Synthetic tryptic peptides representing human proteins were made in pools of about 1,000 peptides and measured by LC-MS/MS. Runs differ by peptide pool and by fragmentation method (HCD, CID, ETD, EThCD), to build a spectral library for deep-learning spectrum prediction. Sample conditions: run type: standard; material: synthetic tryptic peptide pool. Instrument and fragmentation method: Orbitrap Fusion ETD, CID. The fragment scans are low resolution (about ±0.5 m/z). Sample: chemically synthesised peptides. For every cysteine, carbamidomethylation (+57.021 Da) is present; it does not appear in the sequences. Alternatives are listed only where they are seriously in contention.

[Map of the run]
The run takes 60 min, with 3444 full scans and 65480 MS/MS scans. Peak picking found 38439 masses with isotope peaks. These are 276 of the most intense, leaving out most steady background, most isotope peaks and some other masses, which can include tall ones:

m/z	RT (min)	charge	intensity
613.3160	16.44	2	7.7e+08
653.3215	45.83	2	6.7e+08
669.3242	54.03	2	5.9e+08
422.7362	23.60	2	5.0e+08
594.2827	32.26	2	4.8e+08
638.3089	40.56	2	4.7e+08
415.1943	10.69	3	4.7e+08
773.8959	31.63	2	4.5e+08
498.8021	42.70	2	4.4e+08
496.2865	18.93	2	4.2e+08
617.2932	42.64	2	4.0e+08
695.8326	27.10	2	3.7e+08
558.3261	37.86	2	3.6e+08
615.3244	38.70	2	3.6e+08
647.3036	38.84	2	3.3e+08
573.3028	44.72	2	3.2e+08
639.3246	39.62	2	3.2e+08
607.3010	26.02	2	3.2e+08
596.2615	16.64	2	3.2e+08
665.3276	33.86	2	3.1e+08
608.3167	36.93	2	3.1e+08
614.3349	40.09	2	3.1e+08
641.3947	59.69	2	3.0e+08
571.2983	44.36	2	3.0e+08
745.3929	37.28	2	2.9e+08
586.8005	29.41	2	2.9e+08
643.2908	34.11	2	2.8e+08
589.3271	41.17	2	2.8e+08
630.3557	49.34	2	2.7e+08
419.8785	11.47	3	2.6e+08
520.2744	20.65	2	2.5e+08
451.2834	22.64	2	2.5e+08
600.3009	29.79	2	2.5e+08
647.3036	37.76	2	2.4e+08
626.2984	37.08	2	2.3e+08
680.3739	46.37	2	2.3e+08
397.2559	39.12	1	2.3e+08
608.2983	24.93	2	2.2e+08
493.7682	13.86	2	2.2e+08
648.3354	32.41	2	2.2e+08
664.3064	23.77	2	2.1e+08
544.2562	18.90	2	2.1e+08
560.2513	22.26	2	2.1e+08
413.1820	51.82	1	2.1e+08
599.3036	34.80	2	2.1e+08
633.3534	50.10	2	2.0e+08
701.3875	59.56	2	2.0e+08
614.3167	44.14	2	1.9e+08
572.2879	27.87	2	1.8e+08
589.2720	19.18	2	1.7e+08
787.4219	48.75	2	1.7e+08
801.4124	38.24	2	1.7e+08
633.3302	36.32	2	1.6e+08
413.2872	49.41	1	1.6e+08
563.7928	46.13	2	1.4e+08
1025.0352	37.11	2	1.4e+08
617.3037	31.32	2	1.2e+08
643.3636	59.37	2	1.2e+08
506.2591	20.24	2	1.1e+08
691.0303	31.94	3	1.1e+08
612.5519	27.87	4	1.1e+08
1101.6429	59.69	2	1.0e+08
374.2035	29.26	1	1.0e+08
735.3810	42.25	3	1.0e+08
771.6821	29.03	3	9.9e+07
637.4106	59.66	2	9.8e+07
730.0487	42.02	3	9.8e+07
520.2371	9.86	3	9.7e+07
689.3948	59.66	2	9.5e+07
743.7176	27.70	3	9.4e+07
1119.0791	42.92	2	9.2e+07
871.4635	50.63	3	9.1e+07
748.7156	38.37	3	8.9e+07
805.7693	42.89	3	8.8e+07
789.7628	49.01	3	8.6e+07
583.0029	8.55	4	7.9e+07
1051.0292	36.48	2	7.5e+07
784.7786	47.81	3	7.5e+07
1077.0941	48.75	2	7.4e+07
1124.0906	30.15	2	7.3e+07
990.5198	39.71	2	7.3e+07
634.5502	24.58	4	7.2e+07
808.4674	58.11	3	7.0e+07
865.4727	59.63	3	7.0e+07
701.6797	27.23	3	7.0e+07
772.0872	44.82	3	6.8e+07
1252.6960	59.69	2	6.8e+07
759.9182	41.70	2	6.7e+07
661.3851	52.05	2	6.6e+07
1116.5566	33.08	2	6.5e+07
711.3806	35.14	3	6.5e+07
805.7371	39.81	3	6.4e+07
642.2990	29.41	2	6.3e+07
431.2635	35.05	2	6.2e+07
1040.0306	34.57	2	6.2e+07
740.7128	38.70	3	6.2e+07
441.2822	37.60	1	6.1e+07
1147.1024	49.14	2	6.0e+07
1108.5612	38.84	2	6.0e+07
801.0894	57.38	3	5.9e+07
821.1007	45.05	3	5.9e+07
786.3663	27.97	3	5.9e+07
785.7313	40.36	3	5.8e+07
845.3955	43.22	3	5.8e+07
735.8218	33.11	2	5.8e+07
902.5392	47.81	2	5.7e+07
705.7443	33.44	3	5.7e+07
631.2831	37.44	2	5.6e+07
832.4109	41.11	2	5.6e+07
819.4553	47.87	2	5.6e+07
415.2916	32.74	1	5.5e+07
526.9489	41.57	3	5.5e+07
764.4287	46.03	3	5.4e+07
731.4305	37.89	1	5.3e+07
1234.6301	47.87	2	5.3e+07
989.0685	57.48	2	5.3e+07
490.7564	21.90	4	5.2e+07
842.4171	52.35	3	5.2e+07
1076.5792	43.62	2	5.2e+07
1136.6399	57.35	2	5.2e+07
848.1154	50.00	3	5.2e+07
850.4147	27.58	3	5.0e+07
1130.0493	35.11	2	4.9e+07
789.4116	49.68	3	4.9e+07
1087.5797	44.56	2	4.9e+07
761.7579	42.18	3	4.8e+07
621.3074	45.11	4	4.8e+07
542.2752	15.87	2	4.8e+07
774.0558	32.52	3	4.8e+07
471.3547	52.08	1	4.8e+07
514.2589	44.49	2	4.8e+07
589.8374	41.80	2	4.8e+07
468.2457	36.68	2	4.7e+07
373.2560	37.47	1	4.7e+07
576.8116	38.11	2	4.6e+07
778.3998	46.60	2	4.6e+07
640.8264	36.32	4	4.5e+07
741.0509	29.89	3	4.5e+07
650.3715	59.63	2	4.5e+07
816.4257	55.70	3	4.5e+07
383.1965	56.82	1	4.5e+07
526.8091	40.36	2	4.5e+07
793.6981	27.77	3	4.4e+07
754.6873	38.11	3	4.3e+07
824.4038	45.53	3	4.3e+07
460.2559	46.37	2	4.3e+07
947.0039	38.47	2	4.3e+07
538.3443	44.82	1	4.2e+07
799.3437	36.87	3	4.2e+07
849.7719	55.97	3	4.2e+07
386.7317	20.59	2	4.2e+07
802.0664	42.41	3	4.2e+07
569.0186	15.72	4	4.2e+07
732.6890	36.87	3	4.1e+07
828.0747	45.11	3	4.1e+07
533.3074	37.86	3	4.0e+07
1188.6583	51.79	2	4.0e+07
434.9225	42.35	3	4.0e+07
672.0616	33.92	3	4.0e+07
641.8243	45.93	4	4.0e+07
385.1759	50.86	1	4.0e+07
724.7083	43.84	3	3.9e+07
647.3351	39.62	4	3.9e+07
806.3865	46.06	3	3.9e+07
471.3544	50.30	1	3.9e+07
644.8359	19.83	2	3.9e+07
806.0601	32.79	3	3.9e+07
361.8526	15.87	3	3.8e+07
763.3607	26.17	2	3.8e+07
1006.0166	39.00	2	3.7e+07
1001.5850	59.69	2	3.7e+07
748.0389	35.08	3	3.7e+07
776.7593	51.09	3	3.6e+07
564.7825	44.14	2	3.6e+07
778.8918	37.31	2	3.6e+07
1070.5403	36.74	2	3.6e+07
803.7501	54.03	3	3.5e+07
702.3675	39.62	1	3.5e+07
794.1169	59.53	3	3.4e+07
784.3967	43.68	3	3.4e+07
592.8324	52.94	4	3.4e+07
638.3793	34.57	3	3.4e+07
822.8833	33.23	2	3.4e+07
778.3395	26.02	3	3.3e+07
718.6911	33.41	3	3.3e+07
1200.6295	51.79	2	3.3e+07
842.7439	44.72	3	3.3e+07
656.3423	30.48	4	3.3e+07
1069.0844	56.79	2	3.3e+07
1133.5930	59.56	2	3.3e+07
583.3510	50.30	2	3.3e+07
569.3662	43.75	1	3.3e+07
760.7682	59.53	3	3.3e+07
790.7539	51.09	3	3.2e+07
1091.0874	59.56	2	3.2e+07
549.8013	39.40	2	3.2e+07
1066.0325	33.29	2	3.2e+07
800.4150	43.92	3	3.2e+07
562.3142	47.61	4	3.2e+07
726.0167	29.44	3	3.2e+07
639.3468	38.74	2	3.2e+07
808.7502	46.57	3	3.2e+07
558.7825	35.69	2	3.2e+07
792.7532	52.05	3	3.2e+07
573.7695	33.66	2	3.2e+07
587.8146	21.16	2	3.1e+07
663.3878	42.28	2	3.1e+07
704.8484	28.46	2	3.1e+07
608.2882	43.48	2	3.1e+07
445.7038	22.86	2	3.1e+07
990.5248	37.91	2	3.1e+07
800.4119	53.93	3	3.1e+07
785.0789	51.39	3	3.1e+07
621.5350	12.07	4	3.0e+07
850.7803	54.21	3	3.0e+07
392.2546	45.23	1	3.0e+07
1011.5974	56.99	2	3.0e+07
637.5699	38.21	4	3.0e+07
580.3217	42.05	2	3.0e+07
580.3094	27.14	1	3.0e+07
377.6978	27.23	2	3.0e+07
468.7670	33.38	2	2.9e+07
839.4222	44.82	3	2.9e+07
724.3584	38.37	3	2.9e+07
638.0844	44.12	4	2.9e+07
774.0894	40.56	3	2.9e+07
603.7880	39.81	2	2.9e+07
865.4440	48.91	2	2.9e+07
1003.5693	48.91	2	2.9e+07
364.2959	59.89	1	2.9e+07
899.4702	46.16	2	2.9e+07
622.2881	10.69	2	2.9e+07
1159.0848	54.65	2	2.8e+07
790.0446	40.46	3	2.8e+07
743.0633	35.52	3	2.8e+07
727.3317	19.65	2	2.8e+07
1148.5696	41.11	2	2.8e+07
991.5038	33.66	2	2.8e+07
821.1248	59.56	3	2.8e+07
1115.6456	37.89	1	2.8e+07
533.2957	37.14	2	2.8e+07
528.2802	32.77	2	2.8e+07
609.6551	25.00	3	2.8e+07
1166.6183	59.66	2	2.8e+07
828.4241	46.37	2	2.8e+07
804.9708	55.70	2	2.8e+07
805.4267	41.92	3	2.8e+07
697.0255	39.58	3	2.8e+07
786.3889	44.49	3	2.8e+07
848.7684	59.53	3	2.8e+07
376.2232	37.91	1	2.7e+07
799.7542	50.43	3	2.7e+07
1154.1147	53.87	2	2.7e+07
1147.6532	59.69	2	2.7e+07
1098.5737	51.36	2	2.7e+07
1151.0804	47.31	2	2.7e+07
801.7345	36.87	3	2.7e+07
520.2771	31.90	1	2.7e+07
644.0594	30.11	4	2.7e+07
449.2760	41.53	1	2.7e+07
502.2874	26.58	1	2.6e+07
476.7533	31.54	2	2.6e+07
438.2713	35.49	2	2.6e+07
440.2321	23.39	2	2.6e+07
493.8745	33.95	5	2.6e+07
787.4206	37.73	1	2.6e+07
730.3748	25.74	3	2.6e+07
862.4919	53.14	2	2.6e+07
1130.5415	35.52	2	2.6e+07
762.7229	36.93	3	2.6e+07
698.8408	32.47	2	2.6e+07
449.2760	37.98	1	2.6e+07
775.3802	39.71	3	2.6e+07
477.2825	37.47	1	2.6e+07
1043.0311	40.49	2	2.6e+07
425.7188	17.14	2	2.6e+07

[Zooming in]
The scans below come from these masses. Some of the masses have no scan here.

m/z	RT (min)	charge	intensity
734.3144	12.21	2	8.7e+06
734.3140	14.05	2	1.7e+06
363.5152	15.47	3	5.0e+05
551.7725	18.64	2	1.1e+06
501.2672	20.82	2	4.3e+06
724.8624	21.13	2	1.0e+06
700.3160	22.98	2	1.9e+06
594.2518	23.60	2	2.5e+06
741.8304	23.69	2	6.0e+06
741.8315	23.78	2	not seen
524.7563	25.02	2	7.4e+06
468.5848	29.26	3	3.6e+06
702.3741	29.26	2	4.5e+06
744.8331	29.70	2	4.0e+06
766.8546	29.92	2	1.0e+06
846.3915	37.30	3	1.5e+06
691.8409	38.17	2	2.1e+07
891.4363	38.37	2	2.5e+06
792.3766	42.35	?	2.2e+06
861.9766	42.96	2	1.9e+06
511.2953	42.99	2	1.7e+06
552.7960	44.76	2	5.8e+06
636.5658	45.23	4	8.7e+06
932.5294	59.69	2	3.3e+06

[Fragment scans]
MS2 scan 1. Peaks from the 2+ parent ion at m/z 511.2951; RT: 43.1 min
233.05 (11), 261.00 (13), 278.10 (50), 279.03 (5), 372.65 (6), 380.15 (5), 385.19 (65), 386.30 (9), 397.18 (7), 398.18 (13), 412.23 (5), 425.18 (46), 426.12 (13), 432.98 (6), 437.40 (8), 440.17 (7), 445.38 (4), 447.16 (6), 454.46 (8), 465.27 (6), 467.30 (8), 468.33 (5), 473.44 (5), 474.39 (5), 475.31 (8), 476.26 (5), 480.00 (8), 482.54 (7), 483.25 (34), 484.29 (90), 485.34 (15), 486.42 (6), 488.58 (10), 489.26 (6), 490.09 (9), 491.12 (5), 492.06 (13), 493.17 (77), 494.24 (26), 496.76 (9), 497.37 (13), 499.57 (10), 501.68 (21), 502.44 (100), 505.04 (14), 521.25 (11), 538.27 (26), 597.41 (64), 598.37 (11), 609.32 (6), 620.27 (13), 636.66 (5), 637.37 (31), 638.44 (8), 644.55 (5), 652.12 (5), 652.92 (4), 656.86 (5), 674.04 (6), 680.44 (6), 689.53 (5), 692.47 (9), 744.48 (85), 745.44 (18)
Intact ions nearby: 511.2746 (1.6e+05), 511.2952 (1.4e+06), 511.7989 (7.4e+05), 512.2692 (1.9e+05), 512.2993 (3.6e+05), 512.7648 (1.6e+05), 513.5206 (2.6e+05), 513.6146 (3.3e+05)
Fragment matches: 385.19 is y3, 484.29 is y4, 597.41 is y5, 744.48 is y6, 278.10 is b2, 425.18 is b3, 538.27 is b4, 637.37 is b5, 467.30 is y4-NH3, 261.00 is b2-NH3, 521.25 is b4-NH3, 620.27 is b5-NH3, 397.18 is a3, 609.32 is a5, 502.44 is precursor-H2O++, 386.30 is y3 isotope, 426.12 is b3 isotope, 485.34 is y4 isotope, 598.37 is y5 isotope, 638.44 is b5 isotope, 745.44 is y6 isotope
Call: YNFIVPLR
Conf.: near certain
Close rivals: nothing close

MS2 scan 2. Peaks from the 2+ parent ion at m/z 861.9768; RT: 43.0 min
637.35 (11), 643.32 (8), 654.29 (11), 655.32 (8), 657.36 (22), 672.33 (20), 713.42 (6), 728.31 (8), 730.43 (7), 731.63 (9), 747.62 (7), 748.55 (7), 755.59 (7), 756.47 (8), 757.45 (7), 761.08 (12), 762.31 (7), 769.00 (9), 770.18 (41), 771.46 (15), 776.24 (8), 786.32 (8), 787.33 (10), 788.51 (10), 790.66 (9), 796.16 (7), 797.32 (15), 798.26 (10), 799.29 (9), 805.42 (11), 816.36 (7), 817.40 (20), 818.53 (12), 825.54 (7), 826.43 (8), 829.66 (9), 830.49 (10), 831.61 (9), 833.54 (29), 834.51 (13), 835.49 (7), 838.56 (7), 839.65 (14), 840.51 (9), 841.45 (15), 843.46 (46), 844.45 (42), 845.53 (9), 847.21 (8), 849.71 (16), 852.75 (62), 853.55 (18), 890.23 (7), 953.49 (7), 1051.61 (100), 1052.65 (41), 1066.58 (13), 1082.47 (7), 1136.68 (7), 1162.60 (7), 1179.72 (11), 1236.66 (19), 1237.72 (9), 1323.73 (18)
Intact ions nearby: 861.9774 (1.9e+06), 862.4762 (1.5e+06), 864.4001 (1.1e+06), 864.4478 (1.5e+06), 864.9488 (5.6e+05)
Fragment matches: 657.36 is y5, 841.45 is y7, 1051.61 is y9, 1179.72 is y10, 1236.66 is y11, 1323.73 is y12, 770.18 is y14++, 805.42 is y15++, 672.33 is b7, 953.49 is b10, 1066.58 is b11, 1162.60 is y10-NH3, 654.29 is b7-H2O, 852.75 is precursor-H2O++, 1052.65 is y9 isotope, 1237.72 is y11 isotope
Call: LASQSGQPLAIYYLAK
Conf.: near certain
Close rivals: nothing close

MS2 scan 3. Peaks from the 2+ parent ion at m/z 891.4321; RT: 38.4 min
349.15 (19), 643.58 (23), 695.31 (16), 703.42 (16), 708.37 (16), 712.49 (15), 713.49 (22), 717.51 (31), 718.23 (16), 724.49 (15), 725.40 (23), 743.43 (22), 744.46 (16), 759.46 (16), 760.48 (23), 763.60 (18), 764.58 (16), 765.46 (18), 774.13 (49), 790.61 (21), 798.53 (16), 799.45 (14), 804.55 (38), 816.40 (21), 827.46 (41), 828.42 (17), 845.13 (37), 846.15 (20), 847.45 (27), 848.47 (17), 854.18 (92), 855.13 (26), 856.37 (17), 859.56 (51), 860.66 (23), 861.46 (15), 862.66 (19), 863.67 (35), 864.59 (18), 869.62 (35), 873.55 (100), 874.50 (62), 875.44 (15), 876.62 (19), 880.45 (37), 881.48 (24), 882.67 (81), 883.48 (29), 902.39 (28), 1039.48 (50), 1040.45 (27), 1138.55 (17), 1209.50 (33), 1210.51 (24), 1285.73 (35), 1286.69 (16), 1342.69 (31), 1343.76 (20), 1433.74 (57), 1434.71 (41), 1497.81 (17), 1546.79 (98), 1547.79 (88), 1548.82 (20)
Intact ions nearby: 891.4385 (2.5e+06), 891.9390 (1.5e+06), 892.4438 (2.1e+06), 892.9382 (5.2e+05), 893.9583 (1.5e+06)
Fragment matches: 349.15 is y3, 902.39 is y9, 1039.48 is y10, 1138.55 is y11, 1209.50 is y12, 798.53 is y16++, 743.43 is b7, 880.45 is b8, 1433.74 is b14, 717.51 is b14++, 1546.79 is b15, 774.13 is b15++, 854.18 is b16++, 725.40 is b7-H2O, 882.67 is precursor-H2O++, 881.48 is b8 isotope, 1040.45 is y10 isotope, 1210.51 is y12 isotope, 1434.71 is b14 isotope, 1547.79 is b15 isotope
Call: WVSSLAVHPAGDNVICG
Conf.: near certain
Close rivals: nothing close

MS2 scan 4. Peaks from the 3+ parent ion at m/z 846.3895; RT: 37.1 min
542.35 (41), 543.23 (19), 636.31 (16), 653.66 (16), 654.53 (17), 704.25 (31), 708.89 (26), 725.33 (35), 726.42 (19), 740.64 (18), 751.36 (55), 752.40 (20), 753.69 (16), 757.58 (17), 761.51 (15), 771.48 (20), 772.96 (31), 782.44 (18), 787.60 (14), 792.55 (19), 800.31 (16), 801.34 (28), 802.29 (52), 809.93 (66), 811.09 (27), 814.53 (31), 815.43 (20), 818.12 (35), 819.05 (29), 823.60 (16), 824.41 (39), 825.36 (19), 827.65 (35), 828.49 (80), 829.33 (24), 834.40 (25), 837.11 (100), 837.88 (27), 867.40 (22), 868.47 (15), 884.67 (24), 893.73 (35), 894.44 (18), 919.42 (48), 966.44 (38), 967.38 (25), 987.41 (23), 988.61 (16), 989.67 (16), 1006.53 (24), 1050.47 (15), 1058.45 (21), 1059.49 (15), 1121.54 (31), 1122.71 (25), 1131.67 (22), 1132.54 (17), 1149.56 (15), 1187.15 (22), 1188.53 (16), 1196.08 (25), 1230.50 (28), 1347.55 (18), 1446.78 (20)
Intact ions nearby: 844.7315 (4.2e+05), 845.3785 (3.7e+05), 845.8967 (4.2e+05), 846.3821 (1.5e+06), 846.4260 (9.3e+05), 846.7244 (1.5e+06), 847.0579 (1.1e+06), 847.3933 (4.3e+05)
Fragment matches: 751.36 is y6, 919.42 is y8, 1006.53 is y9, 1121.54 is y10, 654.53 is y11++, 818.12 is y14++, 801.34 is b6, 1230.50 is b10, 708.89 is b11++, 809.93 is b13++, 893.73 is b15++, 1050.47 is b18++, 1196.08 is b20++, 636.31 is y5-H2O, 1187.15 is b20-H2O++, 752.40 is y6 isotope, 1122.71 is y10 isotope
Call: HEEEIYTSLQWDSPAPDTYQK
Conf.: near certain
Close rivals: nothing close

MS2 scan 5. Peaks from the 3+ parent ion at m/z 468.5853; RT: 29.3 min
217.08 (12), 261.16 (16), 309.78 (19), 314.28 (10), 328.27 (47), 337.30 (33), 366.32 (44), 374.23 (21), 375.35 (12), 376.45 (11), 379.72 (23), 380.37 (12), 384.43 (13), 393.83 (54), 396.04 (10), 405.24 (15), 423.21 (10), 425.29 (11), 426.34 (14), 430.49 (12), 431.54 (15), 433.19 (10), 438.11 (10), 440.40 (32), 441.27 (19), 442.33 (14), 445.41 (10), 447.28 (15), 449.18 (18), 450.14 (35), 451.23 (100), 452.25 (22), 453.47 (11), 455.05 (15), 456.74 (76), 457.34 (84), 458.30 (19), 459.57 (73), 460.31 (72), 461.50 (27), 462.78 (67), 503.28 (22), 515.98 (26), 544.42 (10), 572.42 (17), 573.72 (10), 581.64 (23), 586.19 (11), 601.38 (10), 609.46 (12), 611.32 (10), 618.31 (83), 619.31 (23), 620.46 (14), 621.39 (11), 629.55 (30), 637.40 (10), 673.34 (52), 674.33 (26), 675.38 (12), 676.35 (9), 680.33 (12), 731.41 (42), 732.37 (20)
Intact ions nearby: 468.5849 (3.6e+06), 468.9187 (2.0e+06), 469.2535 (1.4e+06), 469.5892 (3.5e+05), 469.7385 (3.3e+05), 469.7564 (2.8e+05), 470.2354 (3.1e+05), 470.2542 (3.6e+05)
Fragment matches: 261.16 is y2, 374.23 is y3, 503.28 is y4, 618.31 is y5, 731.41 is y6, 366.32 is y6++, 457.34 is b4, 673.34 is b6, 337.30 is b6++, 393.83 is b7++, 451.23 is b8++, 515.98 is b9++, 572.42 is b10++, 629.55 is b11++ or y11-H2O++, 462.78 is precursor-H2O+++, 458.30 is b4 isotope, 619.31 is y5 isotope, 674.33 is b6 isotope, 732.37 is y6 isotope
Call: KSLQSELDEINK
Conf.: near certain
Close rivals: nothing close

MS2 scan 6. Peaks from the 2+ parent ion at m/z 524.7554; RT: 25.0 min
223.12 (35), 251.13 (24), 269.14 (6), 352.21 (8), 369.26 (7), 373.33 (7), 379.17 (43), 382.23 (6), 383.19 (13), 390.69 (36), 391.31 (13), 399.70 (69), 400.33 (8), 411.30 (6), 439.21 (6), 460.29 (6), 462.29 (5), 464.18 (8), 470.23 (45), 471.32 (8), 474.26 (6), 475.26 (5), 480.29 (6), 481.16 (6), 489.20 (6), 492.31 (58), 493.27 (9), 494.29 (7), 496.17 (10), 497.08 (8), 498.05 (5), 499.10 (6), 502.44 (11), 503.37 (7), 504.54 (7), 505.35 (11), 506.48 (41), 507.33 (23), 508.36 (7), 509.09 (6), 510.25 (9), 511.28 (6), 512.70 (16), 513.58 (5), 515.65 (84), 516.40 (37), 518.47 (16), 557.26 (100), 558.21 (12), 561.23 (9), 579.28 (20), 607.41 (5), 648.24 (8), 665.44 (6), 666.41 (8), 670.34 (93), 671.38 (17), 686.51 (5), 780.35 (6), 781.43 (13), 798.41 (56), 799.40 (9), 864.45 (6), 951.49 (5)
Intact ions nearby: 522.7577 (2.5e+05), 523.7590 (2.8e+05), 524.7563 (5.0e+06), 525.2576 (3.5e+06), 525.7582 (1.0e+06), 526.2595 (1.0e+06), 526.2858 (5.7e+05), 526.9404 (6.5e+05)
Fragment matches: 269.14 is y2, 383.19 is y3, 470.23 is y4, 557.26 is y5, 670.34 is y6, 798.41 is y7, 399.70 is y7++, 251.13 is b2, 379.17 is b3, 492.31 is b4, 579.28 is b5, 666.41 is b6, 781.43 is y7-NH3, 474.26 is b4-H2O, 561.23 is b5-H2O, 648.24 is b6-H2O, 223.12 is a2, 515.65 is precursor-H2O++, 471.32 is y4 isotope, 493.27 is b4 isotope, 558.21 is y5 isotope, 671.38 is y6 isotope, 799.40 is y7 isotope
Call: SYQLSSNLH
Conf.: near certain
Close rivals: nothing close

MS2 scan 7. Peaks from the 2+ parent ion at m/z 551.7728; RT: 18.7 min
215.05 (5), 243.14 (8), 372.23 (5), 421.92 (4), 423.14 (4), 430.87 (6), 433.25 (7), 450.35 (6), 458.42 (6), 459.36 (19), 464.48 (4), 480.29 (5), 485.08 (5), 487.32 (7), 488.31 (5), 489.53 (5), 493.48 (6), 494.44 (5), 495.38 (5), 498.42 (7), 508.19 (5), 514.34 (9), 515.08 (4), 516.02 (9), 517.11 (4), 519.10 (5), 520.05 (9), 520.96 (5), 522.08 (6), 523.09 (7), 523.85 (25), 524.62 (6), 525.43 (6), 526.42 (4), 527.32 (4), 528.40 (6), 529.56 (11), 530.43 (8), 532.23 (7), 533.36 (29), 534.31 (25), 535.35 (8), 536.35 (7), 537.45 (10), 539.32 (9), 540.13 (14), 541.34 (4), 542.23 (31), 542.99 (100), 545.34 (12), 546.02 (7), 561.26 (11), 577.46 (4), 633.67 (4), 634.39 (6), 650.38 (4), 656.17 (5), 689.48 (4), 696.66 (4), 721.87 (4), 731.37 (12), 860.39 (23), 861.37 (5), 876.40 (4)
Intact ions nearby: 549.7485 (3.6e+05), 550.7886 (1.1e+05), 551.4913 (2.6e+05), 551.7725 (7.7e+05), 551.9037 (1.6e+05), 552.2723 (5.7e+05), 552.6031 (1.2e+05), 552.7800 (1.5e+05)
Fragment matches: 433.25 is y3, 561.26 is y4, 731.37 is y6, 860.39 is y7, 243.14 is b2, 372.23 is b3, 542.23 is b5, 215.05 is a2, 542.99 is precursor-H2O++, 861.37 is y7 isotope
Call: LEEGIQEER
Conf.: near certain
Close rivals: nothing close

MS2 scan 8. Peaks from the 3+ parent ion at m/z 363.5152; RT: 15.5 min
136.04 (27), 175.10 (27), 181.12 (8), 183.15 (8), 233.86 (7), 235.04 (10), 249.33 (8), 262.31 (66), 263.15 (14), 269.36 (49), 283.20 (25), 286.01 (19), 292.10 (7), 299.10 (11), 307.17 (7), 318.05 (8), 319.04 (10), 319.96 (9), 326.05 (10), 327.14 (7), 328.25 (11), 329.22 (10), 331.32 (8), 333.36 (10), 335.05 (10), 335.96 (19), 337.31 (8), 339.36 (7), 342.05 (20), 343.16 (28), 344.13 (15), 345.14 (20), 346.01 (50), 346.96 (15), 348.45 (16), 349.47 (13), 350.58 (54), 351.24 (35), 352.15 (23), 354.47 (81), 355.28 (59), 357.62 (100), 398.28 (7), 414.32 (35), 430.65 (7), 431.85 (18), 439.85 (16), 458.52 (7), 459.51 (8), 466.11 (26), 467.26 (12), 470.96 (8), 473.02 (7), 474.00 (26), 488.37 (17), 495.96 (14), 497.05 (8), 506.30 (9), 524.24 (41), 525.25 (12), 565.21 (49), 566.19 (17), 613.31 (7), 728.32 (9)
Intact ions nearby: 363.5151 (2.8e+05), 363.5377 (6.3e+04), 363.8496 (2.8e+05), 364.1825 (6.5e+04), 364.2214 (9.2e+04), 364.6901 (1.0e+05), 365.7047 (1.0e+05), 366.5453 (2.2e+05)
Fragment matches: 175.10 is y1, 181.12 is y3++, 524.24 is y4, 235.04 is b2, 466.11 is b4, 233.86 is b4++, 565.21 is b5, 283.20 is b5++, 728.32 is b6, 414.32 is b7++, 343.16 is y3-H2O, 262.31 is y2 or y4++, 357.62 is precursor-H2O+++, 136.04 is Y immonium, 525.25 is y4 isotope, 566.19 is b5 isotope
Call: PHACVYVSR
Conf.: near certain
Close rivals: nothing close

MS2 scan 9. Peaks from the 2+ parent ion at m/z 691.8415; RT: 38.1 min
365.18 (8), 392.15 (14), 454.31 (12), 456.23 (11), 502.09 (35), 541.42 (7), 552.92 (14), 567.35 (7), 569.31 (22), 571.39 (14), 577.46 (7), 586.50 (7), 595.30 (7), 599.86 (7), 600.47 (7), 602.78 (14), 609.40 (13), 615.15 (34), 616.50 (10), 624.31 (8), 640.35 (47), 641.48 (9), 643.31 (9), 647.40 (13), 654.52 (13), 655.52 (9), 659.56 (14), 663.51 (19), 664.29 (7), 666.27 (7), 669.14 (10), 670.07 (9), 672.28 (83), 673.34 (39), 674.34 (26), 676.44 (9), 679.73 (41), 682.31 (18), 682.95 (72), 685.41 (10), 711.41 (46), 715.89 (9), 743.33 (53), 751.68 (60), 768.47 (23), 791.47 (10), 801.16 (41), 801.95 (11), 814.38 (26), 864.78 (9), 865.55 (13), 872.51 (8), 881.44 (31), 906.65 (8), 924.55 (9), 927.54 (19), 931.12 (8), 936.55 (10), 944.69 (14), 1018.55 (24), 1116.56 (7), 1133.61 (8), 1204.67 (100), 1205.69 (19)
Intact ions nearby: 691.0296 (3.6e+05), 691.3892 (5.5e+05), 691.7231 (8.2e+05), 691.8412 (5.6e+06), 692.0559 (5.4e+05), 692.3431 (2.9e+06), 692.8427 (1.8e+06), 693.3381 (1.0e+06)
Fragment matches: 365.18 is y3, 502.09 is y4, 615.15 is y5, 672.28 is y6, 743.33 is y7, 814.38 is y8, 927.54 is y9, 599.86 is y12++, 456.23 is b5, 569.31 is b6, 640.35 is b7, 711.41 is b8, 768.47 is b9, 881.44 is b10, 1018.55 is b11, 1133.61 is b12, 567.35 is b12++, 1204.67 is b13, 1116.56 is b12-NH3, 541.42 is a6, 682.95 is precursor-H2O++, 641.48 is b7 isotope, 673.34 is y6 isotope, 1205.69 is b13 isotope
Call: ALEAALAAGLHDAC
Conf.: near certain
Close rivals: nothing close

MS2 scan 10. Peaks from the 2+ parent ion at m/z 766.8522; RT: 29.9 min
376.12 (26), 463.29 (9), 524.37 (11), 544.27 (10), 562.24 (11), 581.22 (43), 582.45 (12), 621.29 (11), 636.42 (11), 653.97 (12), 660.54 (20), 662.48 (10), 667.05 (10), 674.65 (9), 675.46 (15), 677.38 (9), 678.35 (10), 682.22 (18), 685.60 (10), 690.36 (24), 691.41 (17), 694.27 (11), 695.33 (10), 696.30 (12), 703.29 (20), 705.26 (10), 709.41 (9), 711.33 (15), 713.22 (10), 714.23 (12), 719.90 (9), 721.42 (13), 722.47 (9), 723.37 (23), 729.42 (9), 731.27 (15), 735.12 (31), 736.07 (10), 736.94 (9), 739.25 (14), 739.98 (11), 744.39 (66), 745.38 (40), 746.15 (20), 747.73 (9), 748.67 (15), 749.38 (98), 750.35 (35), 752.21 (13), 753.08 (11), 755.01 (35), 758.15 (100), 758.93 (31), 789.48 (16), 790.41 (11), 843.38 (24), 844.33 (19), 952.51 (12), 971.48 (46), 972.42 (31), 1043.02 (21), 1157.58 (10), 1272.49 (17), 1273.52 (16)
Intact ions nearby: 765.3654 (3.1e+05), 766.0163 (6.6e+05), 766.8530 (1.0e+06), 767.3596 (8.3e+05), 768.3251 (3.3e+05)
Fragment matches: 524.37 is y4, 581.22 is y5, 744.39 is y6, 843.38 is y7, 971.48 is y8, 1157.58 is y10, 1272.49 is y11, 376.12 is b3, 463.29 is b4, 562.24 is b5, 690.36 is b6, 789.48 is b7, 952.51 is b8, 544.27 is b5-H2O, 758.15 is precursor-H2O++, 745.38 is y6 isotope, 972.42 is y8 isotope, 1273.52 is y11 isotope
Call: PYDSVQVYGYEGR
Conf.: near certain
Close rivals: nothing close

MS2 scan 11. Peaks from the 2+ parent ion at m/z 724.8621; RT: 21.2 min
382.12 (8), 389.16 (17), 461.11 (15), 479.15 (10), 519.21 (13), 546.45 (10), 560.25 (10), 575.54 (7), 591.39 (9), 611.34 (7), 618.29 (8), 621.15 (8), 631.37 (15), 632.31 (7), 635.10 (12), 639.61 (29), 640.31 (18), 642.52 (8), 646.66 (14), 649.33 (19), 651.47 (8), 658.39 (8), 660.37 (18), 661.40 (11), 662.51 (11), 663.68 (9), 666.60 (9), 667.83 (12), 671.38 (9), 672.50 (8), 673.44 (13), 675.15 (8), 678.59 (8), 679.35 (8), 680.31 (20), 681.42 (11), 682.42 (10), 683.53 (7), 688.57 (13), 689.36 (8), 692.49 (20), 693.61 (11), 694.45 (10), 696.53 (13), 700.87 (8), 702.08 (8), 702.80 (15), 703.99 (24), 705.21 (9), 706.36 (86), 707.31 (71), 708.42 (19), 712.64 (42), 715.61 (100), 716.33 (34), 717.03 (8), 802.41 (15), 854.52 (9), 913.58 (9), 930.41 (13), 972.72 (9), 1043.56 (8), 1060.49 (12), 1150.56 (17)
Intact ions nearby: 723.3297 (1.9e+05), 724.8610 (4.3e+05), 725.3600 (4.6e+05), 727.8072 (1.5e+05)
Fragment matches: 389.16 is y3, 673.44 is y6, 802.41 is y7, 930.41 is y8, 1150.56 is y10, 696.53 is y12++, 519.21 is b5, 1060.49 is b10, 1043.56 is b10-NH3, 715.61 is precursor-H2O++
Call: GLQGYQEGNINQK
Conf.: near certain
Close rivals: nothing close

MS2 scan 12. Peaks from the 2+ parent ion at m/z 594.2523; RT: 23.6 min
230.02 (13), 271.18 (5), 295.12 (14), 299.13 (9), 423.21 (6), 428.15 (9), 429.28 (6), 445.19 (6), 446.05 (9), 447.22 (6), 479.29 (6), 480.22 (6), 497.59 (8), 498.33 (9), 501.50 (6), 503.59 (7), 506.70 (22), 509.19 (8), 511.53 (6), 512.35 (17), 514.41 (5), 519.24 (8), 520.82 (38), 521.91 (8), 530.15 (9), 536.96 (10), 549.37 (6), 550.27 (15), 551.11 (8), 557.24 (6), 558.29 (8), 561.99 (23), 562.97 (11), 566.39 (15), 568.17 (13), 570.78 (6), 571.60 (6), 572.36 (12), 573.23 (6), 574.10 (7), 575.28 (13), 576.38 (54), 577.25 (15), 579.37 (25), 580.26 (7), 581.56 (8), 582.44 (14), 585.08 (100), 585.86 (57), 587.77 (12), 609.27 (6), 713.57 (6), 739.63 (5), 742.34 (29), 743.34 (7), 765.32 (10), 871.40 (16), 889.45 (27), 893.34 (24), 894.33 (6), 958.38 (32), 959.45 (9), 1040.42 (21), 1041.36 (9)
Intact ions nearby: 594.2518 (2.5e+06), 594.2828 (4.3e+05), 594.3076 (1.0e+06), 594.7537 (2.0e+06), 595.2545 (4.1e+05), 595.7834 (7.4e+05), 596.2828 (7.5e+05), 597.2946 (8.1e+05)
Fragment matches: 295.12 is y2, 423.21 is y3, 579.37 is y4, 742.34 is y5, 871.40 is y6, 958.38 is y7, 230.02 is b2, 446.05 is b4, 609.27 is b5, 765.32 is b6, 893.34 is b7, 1040.42 is b8, 520.82 is b8++, 299.13 is b3-H2O, 428.15 is b4-H2O, 585.08 is precursor-H2O++, 580.26 is y4 isotope, 743.34 is y5 isotope, 894.33 is b7 isotope, 959.45 is y7 isotope, 1041.36 is b8 isotope
Call: NDSEYRQFE
Conf.: near certain
Close rivals: nothing close

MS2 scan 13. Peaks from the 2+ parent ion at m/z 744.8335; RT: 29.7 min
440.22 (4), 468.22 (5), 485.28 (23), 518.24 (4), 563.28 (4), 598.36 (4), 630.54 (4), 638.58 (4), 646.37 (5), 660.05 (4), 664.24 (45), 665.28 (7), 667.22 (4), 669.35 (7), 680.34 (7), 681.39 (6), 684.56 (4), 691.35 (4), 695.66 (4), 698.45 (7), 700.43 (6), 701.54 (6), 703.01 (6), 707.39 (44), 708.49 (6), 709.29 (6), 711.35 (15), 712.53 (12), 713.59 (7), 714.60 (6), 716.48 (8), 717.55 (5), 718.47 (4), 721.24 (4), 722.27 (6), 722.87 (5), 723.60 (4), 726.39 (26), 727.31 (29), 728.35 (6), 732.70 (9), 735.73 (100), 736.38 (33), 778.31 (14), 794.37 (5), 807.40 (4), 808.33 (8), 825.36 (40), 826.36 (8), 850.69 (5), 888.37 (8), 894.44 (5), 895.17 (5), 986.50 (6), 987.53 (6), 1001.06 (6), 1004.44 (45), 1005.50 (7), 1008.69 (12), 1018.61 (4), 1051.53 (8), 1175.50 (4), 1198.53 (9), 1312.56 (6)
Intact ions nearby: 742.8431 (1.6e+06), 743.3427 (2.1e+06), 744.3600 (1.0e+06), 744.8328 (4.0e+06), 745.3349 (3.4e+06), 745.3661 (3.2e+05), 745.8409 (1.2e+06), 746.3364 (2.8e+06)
Fragment matches: 664.24 is y6, 778.31 is y7, 1004.44 is y9, 1175.50 is y11, 485.28 is b5, 711.35 is b7, 825.36 is b8, 1051.53 is b10, 1198.53 is b11, 1312.56 is b12, 646.37 is y6-H2O, 986.50 is y9-H2O, 468.22 is b5-NH3, 807.40 is b8-H2O, 808.33 is b8-NH3, 894.44 is a9, 735.73 is precursor-H2O++, 665.28 is y6 isotope, 826.36 is b8 isotope, 1005.50 is y9 isotope
Call: ALEGNPENPEFNTG
Conf.: near certain
Close rivals: nothing close

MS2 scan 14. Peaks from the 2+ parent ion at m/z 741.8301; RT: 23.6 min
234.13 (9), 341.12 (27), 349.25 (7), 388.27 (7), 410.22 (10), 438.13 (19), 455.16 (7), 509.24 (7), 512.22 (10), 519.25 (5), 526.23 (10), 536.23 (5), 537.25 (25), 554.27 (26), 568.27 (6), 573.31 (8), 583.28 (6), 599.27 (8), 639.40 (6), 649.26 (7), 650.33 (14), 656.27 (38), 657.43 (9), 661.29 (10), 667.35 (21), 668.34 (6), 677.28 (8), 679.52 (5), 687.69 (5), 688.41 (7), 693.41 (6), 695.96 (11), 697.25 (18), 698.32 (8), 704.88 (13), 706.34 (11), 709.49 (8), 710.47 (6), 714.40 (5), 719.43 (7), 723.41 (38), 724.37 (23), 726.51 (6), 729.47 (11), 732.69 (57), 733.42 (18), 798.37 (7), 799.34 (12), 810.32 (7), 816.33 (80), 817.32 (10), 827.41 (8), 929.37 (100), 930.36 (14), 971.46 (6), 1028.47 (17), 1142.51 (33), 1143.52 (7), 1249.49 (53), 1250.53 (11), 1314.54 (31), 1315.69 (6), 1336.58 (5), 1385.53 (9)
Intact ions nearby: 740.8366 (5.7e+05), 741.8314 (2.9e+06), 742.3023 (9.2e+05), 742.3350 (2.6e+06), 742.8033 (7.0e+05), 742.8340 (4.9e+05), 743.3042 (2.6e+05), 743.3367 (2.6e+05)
Fragment matches: 234.13 is y2, 349.25 is y3, 512.22 is y4, 599.27 is y5, 656.27 is y6, 816.33 is y7, 929.37 is y8, 1028.47 is y9, 1142.51 is y10, 1314.54 is y12, 1385.53 is y13, 693.41 is y13++, 341.12 is b4, 455.16 is b5, 554.27 is b6, 667.35 is b7, 827.41 is b8, 971.46 is b10, 1249.49 is b12, 1336.58 is b13, 798.37 is y7-H2O, 438.13 is b5-NH3, 536.23 is b6-H2O, 537.25 is b6-NH3, 650.33 is b7-NH3, 810.32 is b8-NH3, 526.23 is a6, 799.34 is a8 or y7-NH3, 732.69 is precursor-H2O++, 657.43 is y6 isotope, 668.34 is b7 isotope, 817.32 is y7 isotope, 930.36 is y8 isotope, 1143.52 is y10 isotope, 1250.53 is b12 isotope, 1315.69 is y12 isotope
Call: PAGDNVICGSYDSK
Conf.: near certain
Close rivals: nothing close

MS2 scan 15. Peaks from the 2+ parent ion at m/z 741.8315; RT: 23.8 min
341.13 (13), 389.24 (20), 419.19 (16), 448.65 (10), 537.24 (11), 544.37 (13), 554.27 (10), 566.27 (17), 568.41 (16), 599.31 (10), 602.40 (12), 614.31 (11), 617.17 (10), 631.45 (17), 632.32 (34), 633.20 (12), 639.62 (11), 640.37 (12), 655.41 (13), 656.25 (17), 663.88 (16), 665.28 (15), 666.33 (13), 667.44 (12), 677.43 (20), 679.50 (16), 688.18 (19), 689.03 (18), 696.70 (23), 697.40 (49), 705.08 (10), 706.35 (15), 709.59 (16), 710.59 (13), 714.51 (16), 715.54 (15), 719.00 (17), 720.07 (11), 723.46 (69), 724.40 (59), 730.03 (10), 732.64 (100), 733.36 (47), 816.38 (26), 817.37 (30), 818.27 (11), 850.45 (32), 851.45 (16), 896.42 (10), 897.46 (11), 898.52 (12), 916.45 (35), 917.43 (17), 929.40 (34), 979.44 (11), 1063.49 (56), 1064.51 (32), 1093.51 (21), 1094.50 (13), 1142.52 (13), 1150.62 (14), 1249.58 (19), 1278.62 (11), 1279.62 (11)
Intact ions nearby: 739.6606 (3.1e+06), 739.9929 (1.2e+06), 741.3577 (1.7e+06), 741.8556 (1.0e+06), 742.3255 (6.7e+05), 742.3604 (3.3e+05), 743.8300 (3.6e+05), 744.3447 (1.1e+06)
The same precursor as scan 14 and at about the same time. The peaks in common include that scan's b4, b6, b12, y5, y6, y7, y8 and y10.
Fragment matches: 599.31 is y5, 656.25 is y6, 816.38 is y7, 929.40 is y8, 1142.52 is y10, 341.13 is b4, 554.27 is b6, 1249.58 is b12, 537.24 is b6-NH3, 732.64 is precursor-H2O++
Call: PAGDNVICGSYDSK
Conf.: very likely
Close rivals: nothing close

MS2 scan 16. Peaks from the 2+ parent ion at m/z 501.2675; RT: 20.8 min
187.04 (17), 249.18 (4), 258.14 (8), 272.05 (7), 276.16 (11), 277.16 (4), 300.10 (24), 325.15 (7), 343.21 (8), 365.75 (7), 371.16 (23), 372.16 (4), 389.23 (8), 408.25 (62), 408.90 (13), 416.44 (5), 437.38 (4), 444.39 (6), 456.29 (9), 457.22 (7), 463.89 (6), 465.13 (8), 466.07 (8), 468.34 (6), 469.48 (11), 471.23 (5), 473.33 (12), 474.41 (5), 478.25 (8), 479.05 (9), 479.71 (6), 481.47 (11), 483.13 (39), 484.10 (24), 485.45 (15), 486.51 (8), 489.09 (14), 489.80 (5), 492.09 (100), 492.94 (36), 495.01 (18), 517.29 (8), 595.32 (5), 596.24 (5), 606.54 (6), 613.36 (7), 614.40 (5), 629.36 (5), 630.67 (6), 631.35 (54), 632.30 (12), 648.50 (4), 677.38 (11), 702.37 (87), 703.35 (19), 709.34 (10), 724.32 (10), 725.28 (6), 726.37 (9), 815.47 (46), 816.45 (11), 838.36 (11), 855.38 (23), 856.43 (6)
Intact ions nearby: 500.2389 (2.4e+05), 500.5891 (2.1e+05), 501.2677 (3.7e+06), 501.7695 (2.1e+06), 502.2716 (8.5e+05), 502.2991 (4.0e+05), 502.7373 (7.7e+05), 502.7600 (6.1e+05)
Fragment matches: 276.16 is y2, 389.23 is y3, 517.29 is y4, 631.35 is y5, 702.37 is y6, 815.47 is y7, 408.25 is y7++, 187.04 is b2, 300.10 is b3, 371.16 is b4, 726.37 is b7, 855.38 is b8, 258.14 is y2-H2O, 595.32 is b6-H2O, 596.24 is b6-NH3, 709.34 is b7-NH3, 838.36 is b8-NH3, 272.05 is a3, 492.09 is precursor-H2O++, 632.30 is y5 isotope, 703.35 is y6 isotope, 816.45 is y7 isotope, 856.43 is b8 isotope
Call: GEIANQLEK
Conf.: near certain
Close rivals: nothing close

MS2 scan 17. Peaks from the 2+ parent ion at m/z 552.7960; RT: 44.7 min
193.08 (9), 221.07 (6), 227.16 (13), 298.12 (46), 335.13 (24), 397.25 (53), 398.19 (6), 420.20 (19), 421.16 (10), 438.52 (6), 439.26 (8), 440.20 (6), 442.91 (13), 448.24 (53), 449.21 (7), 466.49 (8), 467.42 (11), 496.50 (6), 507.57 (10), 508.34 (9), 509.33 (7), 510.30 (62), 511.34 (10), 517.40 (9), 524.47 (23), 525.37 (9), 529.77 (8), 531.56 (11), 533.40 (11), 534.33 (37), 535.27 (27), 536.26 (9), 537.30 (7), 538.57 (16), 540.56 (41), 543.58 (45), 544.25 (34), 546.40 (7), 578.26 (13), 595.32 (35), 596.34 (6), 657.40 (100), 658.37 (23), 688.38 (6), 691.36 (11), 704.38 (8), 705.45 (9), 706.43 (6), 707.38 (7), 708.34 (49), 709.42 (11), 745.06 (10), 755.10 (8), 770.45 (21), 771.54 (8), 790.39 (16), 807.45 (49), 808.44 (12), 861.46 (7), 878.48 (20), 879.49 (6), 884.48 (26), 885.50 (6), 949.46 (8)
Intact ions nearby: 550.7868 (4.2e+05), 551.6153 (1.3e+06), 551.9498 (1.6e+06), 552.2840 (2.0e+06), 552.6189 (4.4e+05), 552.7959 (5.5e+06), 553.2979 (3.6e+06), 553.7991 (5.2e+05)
Fragment matches: 227.16 is y2, 298.12 is y3, 397.25 is y4, 510.30 is y5, 657.40 is y6, 770.45 is y7, 884.48 is y8, 442.91 is y8++, 524.47 is y9++, 221.07 is b2, 335.13 is b3, 448.24 is b4, 595.32 is b5, 708.34 is b6, 807.45 is b7, 878.48 is b8, 949.46 is b9, 578.26 is b5-NH3, 691.36 is b6-NH3, 790.39 is b7-NH3, 861.46 is b8-NH3, 193.08 is a2, 420.20 is a4, 543.58 is precursor-H2O++, 398.19 is y4 isotope, 449.21 is b4 isotope, 511.34 is y5 isotope, 596.34 is b5 isotope, 658.37 is y6 isotope, 709.42 is b6 isotope, 771.54 is y7 isotope, 808.44 is b7 isotope, 879.49 is b8 isotope, 885.50 is y8 isotope
Call: GYNLFLVAAH
Conf.: near certain
Close rivals: nothing close

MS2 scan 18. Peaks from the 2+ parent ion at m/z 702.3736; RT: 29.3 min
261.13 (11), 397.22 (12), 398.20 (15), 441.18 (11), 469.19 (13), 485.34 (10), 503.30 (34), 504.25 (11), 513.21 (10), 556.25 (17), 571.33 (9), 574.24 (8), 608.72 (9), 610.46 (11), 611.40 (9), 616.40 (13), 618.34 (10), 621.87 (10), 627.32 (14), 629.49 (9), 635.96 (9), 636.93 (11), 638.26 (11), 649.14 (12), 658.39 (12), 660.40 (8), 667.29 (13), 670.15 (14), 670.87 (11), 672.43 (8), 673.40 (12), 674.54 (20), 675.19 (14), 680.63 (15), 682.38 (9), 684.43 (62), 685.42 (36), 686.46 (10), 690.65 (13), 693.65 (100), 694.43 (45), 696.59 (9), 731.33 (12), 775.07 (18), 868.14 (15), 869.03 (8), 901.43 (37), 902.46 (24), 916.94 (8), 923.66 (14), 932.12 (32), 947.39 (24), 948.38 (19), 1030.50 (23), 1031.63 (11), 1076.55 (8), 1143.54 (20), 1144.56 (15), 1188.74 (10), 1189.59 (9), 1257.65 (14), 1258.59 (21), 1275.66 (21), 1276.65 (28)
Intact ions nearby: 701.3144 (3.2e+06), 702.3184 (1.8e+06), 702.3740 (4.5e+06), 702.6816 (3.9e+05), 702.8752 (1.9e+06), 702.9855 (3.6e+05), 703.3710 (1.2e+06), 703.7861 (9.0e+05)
The same neutral mass as scan 5, in a different charge state and at about the same time. Shared peaks include scan 5's b6, y2, y4, y5 and y6.
Fragment matches: 261.13 is y2, 503.30 is y4, 618.34 is y5, 731.33 is y6, 947.39 is y8, 1188.74 is y10, 1275.66 is y11, 673.40 is b6, 901.43 is b8, 1030.50 is b9, 1143.54 is b10, 1257.65 is b11, 1258.59 is y11-NH3, 629.49 is b11++ or y11-H2O++, 693.65 is precursor-H2O++, 504.25 is y4 isotope, 902.46 is b8 isotope, 1031.63 is b9 isotope, 1144.56 is b10 isotope, 1189.59 is y10 isotope
Call: KSLQSELDEINK
Conf.: near certain
Close rivals: nothing close

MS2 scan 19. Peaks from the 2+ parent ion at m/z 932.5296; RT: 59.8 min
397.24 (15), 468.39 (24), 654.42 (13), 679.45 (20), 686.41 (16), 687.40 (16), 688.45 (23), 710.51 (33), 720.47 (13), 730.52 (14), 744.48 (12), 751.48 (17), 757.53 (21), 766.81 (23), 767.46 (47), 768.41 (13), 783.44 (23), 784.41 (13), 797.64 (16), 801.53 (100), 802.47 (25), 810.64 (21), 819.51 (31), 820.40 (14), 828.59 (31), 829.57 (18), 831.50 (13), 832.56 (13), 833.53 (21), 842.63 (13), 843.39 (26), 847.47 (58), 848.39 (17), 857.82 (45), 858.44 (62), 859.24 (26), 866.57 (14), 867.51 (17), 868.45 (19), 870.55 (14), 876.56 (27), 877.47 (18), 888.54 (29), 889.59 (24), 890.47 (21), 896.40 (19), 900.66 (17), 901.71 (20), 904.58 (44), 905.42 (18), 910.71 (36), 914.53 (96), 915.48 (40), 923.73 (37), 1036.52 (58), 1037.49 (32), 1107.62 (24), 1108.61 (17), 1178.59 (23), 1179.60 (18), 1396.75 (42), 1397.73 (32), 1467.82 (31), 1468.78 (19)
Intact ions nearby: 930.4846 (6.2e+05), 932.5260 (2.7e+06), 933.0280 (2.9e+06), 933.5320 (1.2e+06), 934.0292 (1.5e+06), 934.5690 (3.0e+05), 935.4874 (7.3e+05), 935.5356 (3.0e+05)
Fragment matches: 686.41 is y6, 757.53 is y7, 828.59 is y8, 1396.75 is y14, 1467.82 is y15, 397.24 is b4, 468.39 is b5, 751.48 is b8, 866.57 is b9, 1036.52 is b11, 1107.62 is b12, 1178.59 is b13, 923.73 is precursor-H2O++, 829.57 is y8 isotope, 1037.49 is b11 isotope, 1108.61 is b12 isotope, 1179.60 is b13 isotope, 1397.73 is y14 isotope, 1468.78 is y15 isotope
Call: ISPVAPDADAVAAQILSLL
Conf.: very likely
Close rivals: nothing close

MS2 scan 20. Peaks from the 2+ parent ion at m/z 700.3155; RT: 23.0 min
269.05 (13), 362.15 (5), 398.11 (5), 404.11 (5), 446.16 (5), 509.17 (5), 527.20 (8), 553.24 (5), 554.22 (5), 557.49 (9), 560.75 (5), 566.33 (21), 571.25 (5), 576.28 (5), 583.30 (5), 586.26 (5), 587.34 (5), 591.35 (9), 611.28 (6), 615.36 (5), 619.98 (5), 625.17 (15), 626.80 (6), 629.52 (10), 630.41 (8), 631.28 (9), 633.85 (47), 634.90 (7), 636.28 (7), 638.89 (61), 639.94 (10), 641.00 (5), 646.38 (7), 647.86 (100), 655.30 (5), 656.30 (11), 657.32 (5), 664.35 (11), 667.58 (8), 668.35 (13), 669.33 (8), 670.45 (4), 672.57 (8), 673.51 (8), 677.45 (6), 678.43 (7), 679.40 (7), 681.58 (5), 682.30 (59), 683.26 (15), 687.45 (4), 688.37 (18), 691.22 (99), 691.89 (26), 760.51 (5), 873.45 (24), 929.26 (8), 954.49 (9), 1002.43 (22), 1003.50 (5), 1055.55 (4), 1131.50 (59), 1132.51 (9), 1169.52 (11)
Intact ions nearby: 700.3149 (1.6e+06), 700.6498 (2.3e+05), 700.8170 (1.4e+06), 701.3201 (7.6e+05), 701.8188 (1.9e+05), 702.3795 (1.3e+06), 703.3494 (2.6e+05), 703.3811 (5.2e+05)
Fragment matches: 269.05 is y2, 398.11 is y3, 527.20 is y4, 954.49 is y8, 1055.55 is y9, 1169.52 is y10, 446.16 is b4, 631.28 is b6, 873.45 is b8, 1002.43 is b9, 1131.50 is b10, 566.33 is b10++, 647.86 is b11++, 509.17 is y4-H2O, 638.89 is b11-H2O++, 691.22 is precursor-H2O++, 1003.50 is b9 isotope, 1132.51 is b10 isotope
Call: TENTGKEIEEYS
Conf.: near certain
Close rivals: nothing close

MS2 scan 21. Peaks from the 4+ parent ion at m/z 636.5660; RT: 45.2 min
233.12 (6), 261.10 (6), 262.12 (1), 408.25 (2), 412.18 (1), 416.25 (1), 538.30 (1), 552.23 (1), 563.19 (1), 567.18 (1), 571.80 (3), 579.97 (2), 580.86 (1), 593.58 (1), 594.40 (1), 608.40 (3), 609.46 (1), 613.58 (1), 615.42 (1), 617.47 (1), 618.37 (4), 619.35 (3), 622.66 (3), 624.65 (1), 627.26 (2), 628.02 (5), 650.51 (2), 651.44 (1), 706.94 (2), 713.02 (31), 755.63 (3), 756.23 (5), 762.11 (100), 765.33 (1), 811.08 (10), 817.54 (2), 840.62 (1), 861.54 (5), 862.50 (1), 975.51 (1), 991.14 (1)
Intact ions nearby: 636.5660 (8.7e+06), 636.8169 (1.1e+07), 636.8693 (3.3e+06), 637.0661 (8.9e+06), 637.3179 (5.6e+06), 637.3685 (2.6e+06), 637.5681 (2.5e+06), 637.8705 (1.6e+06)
Fragment matches: 618.37 is y16+++, 713.02 is y19+++, 762.11 is y20+++, 811.08 is y21+++, 261.10 is b2, 233.12 is a2
Call: LFFPEGGALKEHFSSMDSFQLR
Conf.: near certain
Close rivals: nothing close

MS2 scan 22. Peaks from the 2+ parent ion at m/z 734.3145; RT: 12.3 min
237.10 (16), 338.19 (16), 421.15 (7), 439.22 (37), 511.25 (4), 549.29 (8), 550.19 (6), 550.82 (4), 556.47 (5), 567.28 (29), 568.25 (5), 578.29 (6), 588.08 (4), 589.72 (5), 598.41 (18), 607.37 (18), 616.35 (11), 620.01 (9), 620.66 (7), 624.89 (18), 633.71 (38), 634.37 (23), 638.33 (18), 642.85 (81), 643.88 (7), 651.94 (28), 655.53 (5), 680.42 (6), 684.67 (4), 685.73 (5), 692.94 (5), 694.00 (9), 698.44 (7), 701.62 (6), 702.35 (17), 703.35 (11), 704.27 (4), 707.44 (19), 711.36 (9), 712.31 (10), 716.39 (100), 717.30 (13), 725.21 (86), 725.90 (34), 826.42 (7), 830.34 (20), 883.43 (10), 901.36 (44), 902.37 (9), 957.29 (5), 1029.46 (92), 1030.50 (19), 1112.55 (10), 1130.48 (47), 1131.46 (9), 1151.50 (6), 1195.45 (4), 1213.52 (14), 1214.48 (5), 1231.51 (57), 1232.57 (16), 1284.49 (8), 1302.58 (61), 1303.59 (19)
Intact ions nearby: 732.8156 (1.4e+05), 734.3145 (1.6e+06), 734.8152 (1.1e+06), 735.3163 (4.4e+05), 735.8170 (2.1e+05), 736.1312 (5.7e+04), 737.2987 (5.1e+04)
Fragment matches: 237.10 is y2, 338.19 is y3, 439.22 is y4, 567.28 is y5, 638.33 is y6, 826.42 is y8, 957.29 is y9, 1151.50 is y11, 620.01 is y12++, 655.53 is y13++, 511.25 is b6, 830.34 is b9, 901.36 is b10, 1029.46 is b11, 1130.48 is b12, 1231.51 is b13, 616.35 is b13++, 1302.58 is b14, 651.94 is b14++, 421.15 is y4-H2O, 549.29 is y5-H2O, 711.36 is b8-H2O, 883.43 is b10-H2O, 1112.55 is b12-H2O, 1213.52 is b13-H2O, 1284.49 is b14-H2O, 725.21 is precursor-H2O++, 568.25 is y5 isotope, 902.37 is b10 isotope, 1030.50 is b11 isotope, 1131.46 is b12 isotope, 1232.57 is b13 isotope, 1303.59 is b14 isotope
Call: ASASGHMSTAQTTAM(ox)
Conf.: near certain
Close rivals: nothing close

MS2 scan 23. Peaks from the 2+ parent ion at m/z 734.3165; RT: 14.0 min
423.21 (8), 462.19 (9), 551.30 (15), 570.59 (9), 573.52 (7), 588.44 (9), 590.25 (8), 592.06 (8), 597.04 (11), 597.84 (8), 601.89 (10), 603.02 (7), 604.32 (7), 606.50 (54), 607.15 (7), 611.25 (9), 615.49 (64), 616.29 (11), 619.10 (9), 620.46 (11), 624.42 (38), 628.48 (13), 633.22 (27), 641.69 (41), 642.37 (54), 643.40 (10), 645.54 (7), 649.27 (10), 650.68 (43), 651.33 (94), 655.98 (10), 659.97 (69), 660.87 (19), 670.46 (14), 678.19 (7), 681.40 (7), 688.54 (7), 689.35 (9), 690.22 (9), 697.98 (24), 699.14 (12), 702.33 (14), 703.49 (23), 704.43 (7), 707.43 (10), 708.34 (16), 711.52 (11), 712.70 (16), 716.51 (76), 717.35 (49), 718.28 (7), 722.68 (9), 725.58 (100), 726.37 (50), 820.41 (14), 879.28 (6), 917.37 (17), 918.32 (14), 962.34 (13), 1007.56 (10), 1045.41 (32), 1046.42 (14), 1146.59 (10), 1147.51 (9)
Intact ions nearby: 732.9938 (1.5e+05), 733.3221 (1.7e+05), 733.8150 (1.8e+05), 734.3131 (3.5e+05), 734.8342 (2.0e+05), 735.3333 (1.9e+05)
Fragment matches: 423.21 is y4, 551.30 is y5, 917.37 is b10, 1045.41 is b11, 1146.59 is b12, 624.42 is b13++, 659.97 is b14++, 604.32 is y6-H2O, 725.58 is precursor-H2O++, 1046.42 is b11 isotope, 1147.51 is b12 isotope
Call: ASASGHM(ox)STAQTTAM
Conf.: toss-up
Close rivals: nothing close

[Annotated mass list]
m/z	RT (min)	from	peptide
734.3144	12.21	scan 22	ASASGHMSTAQTTAM(ox)
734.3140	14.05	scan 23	ASASGHM(ox)STAQTTAM (uncertain)
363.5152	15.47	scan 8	PHACVYVSR
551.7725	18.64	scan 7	LEEGIQEER
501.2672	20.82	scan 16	GEIANQLEK
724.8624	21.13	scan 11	GLQGYQEGNINQK
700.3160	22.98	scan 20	TENTGKEIEEYS
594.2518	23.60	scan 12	NDSEYRQFE
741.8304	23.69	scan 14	PAGDNVICGSYDSK
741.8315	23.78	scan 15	PAGDNVICGSYDSK
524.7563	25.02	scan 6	SYQLSSNLH
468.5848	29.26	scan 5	KSLQSELDEINK
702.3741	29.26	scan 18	KSLQSELDEINK
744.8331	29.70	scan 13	ALEGNPENPEFNTG
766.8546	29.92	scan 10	PYDSVQVYGYEGR
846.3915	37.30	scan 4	HEEEIYTSLQWDSPAPDTYQK
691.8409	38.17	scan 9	ALEAALAAGLHDAC
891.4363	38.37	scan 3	WVSSLAVHPAGDNVICG
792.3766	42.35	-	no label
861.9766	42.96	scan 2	LASQSGQPLAIYYLAK
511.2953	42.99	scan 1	YNFIVPLR
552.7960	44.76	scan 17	GYNLFLVAAH
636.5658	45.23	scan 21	LFFPEGGALKEHFSSMDSFQLR
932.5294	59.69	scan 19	ISPVAPDADAVAAQILSLL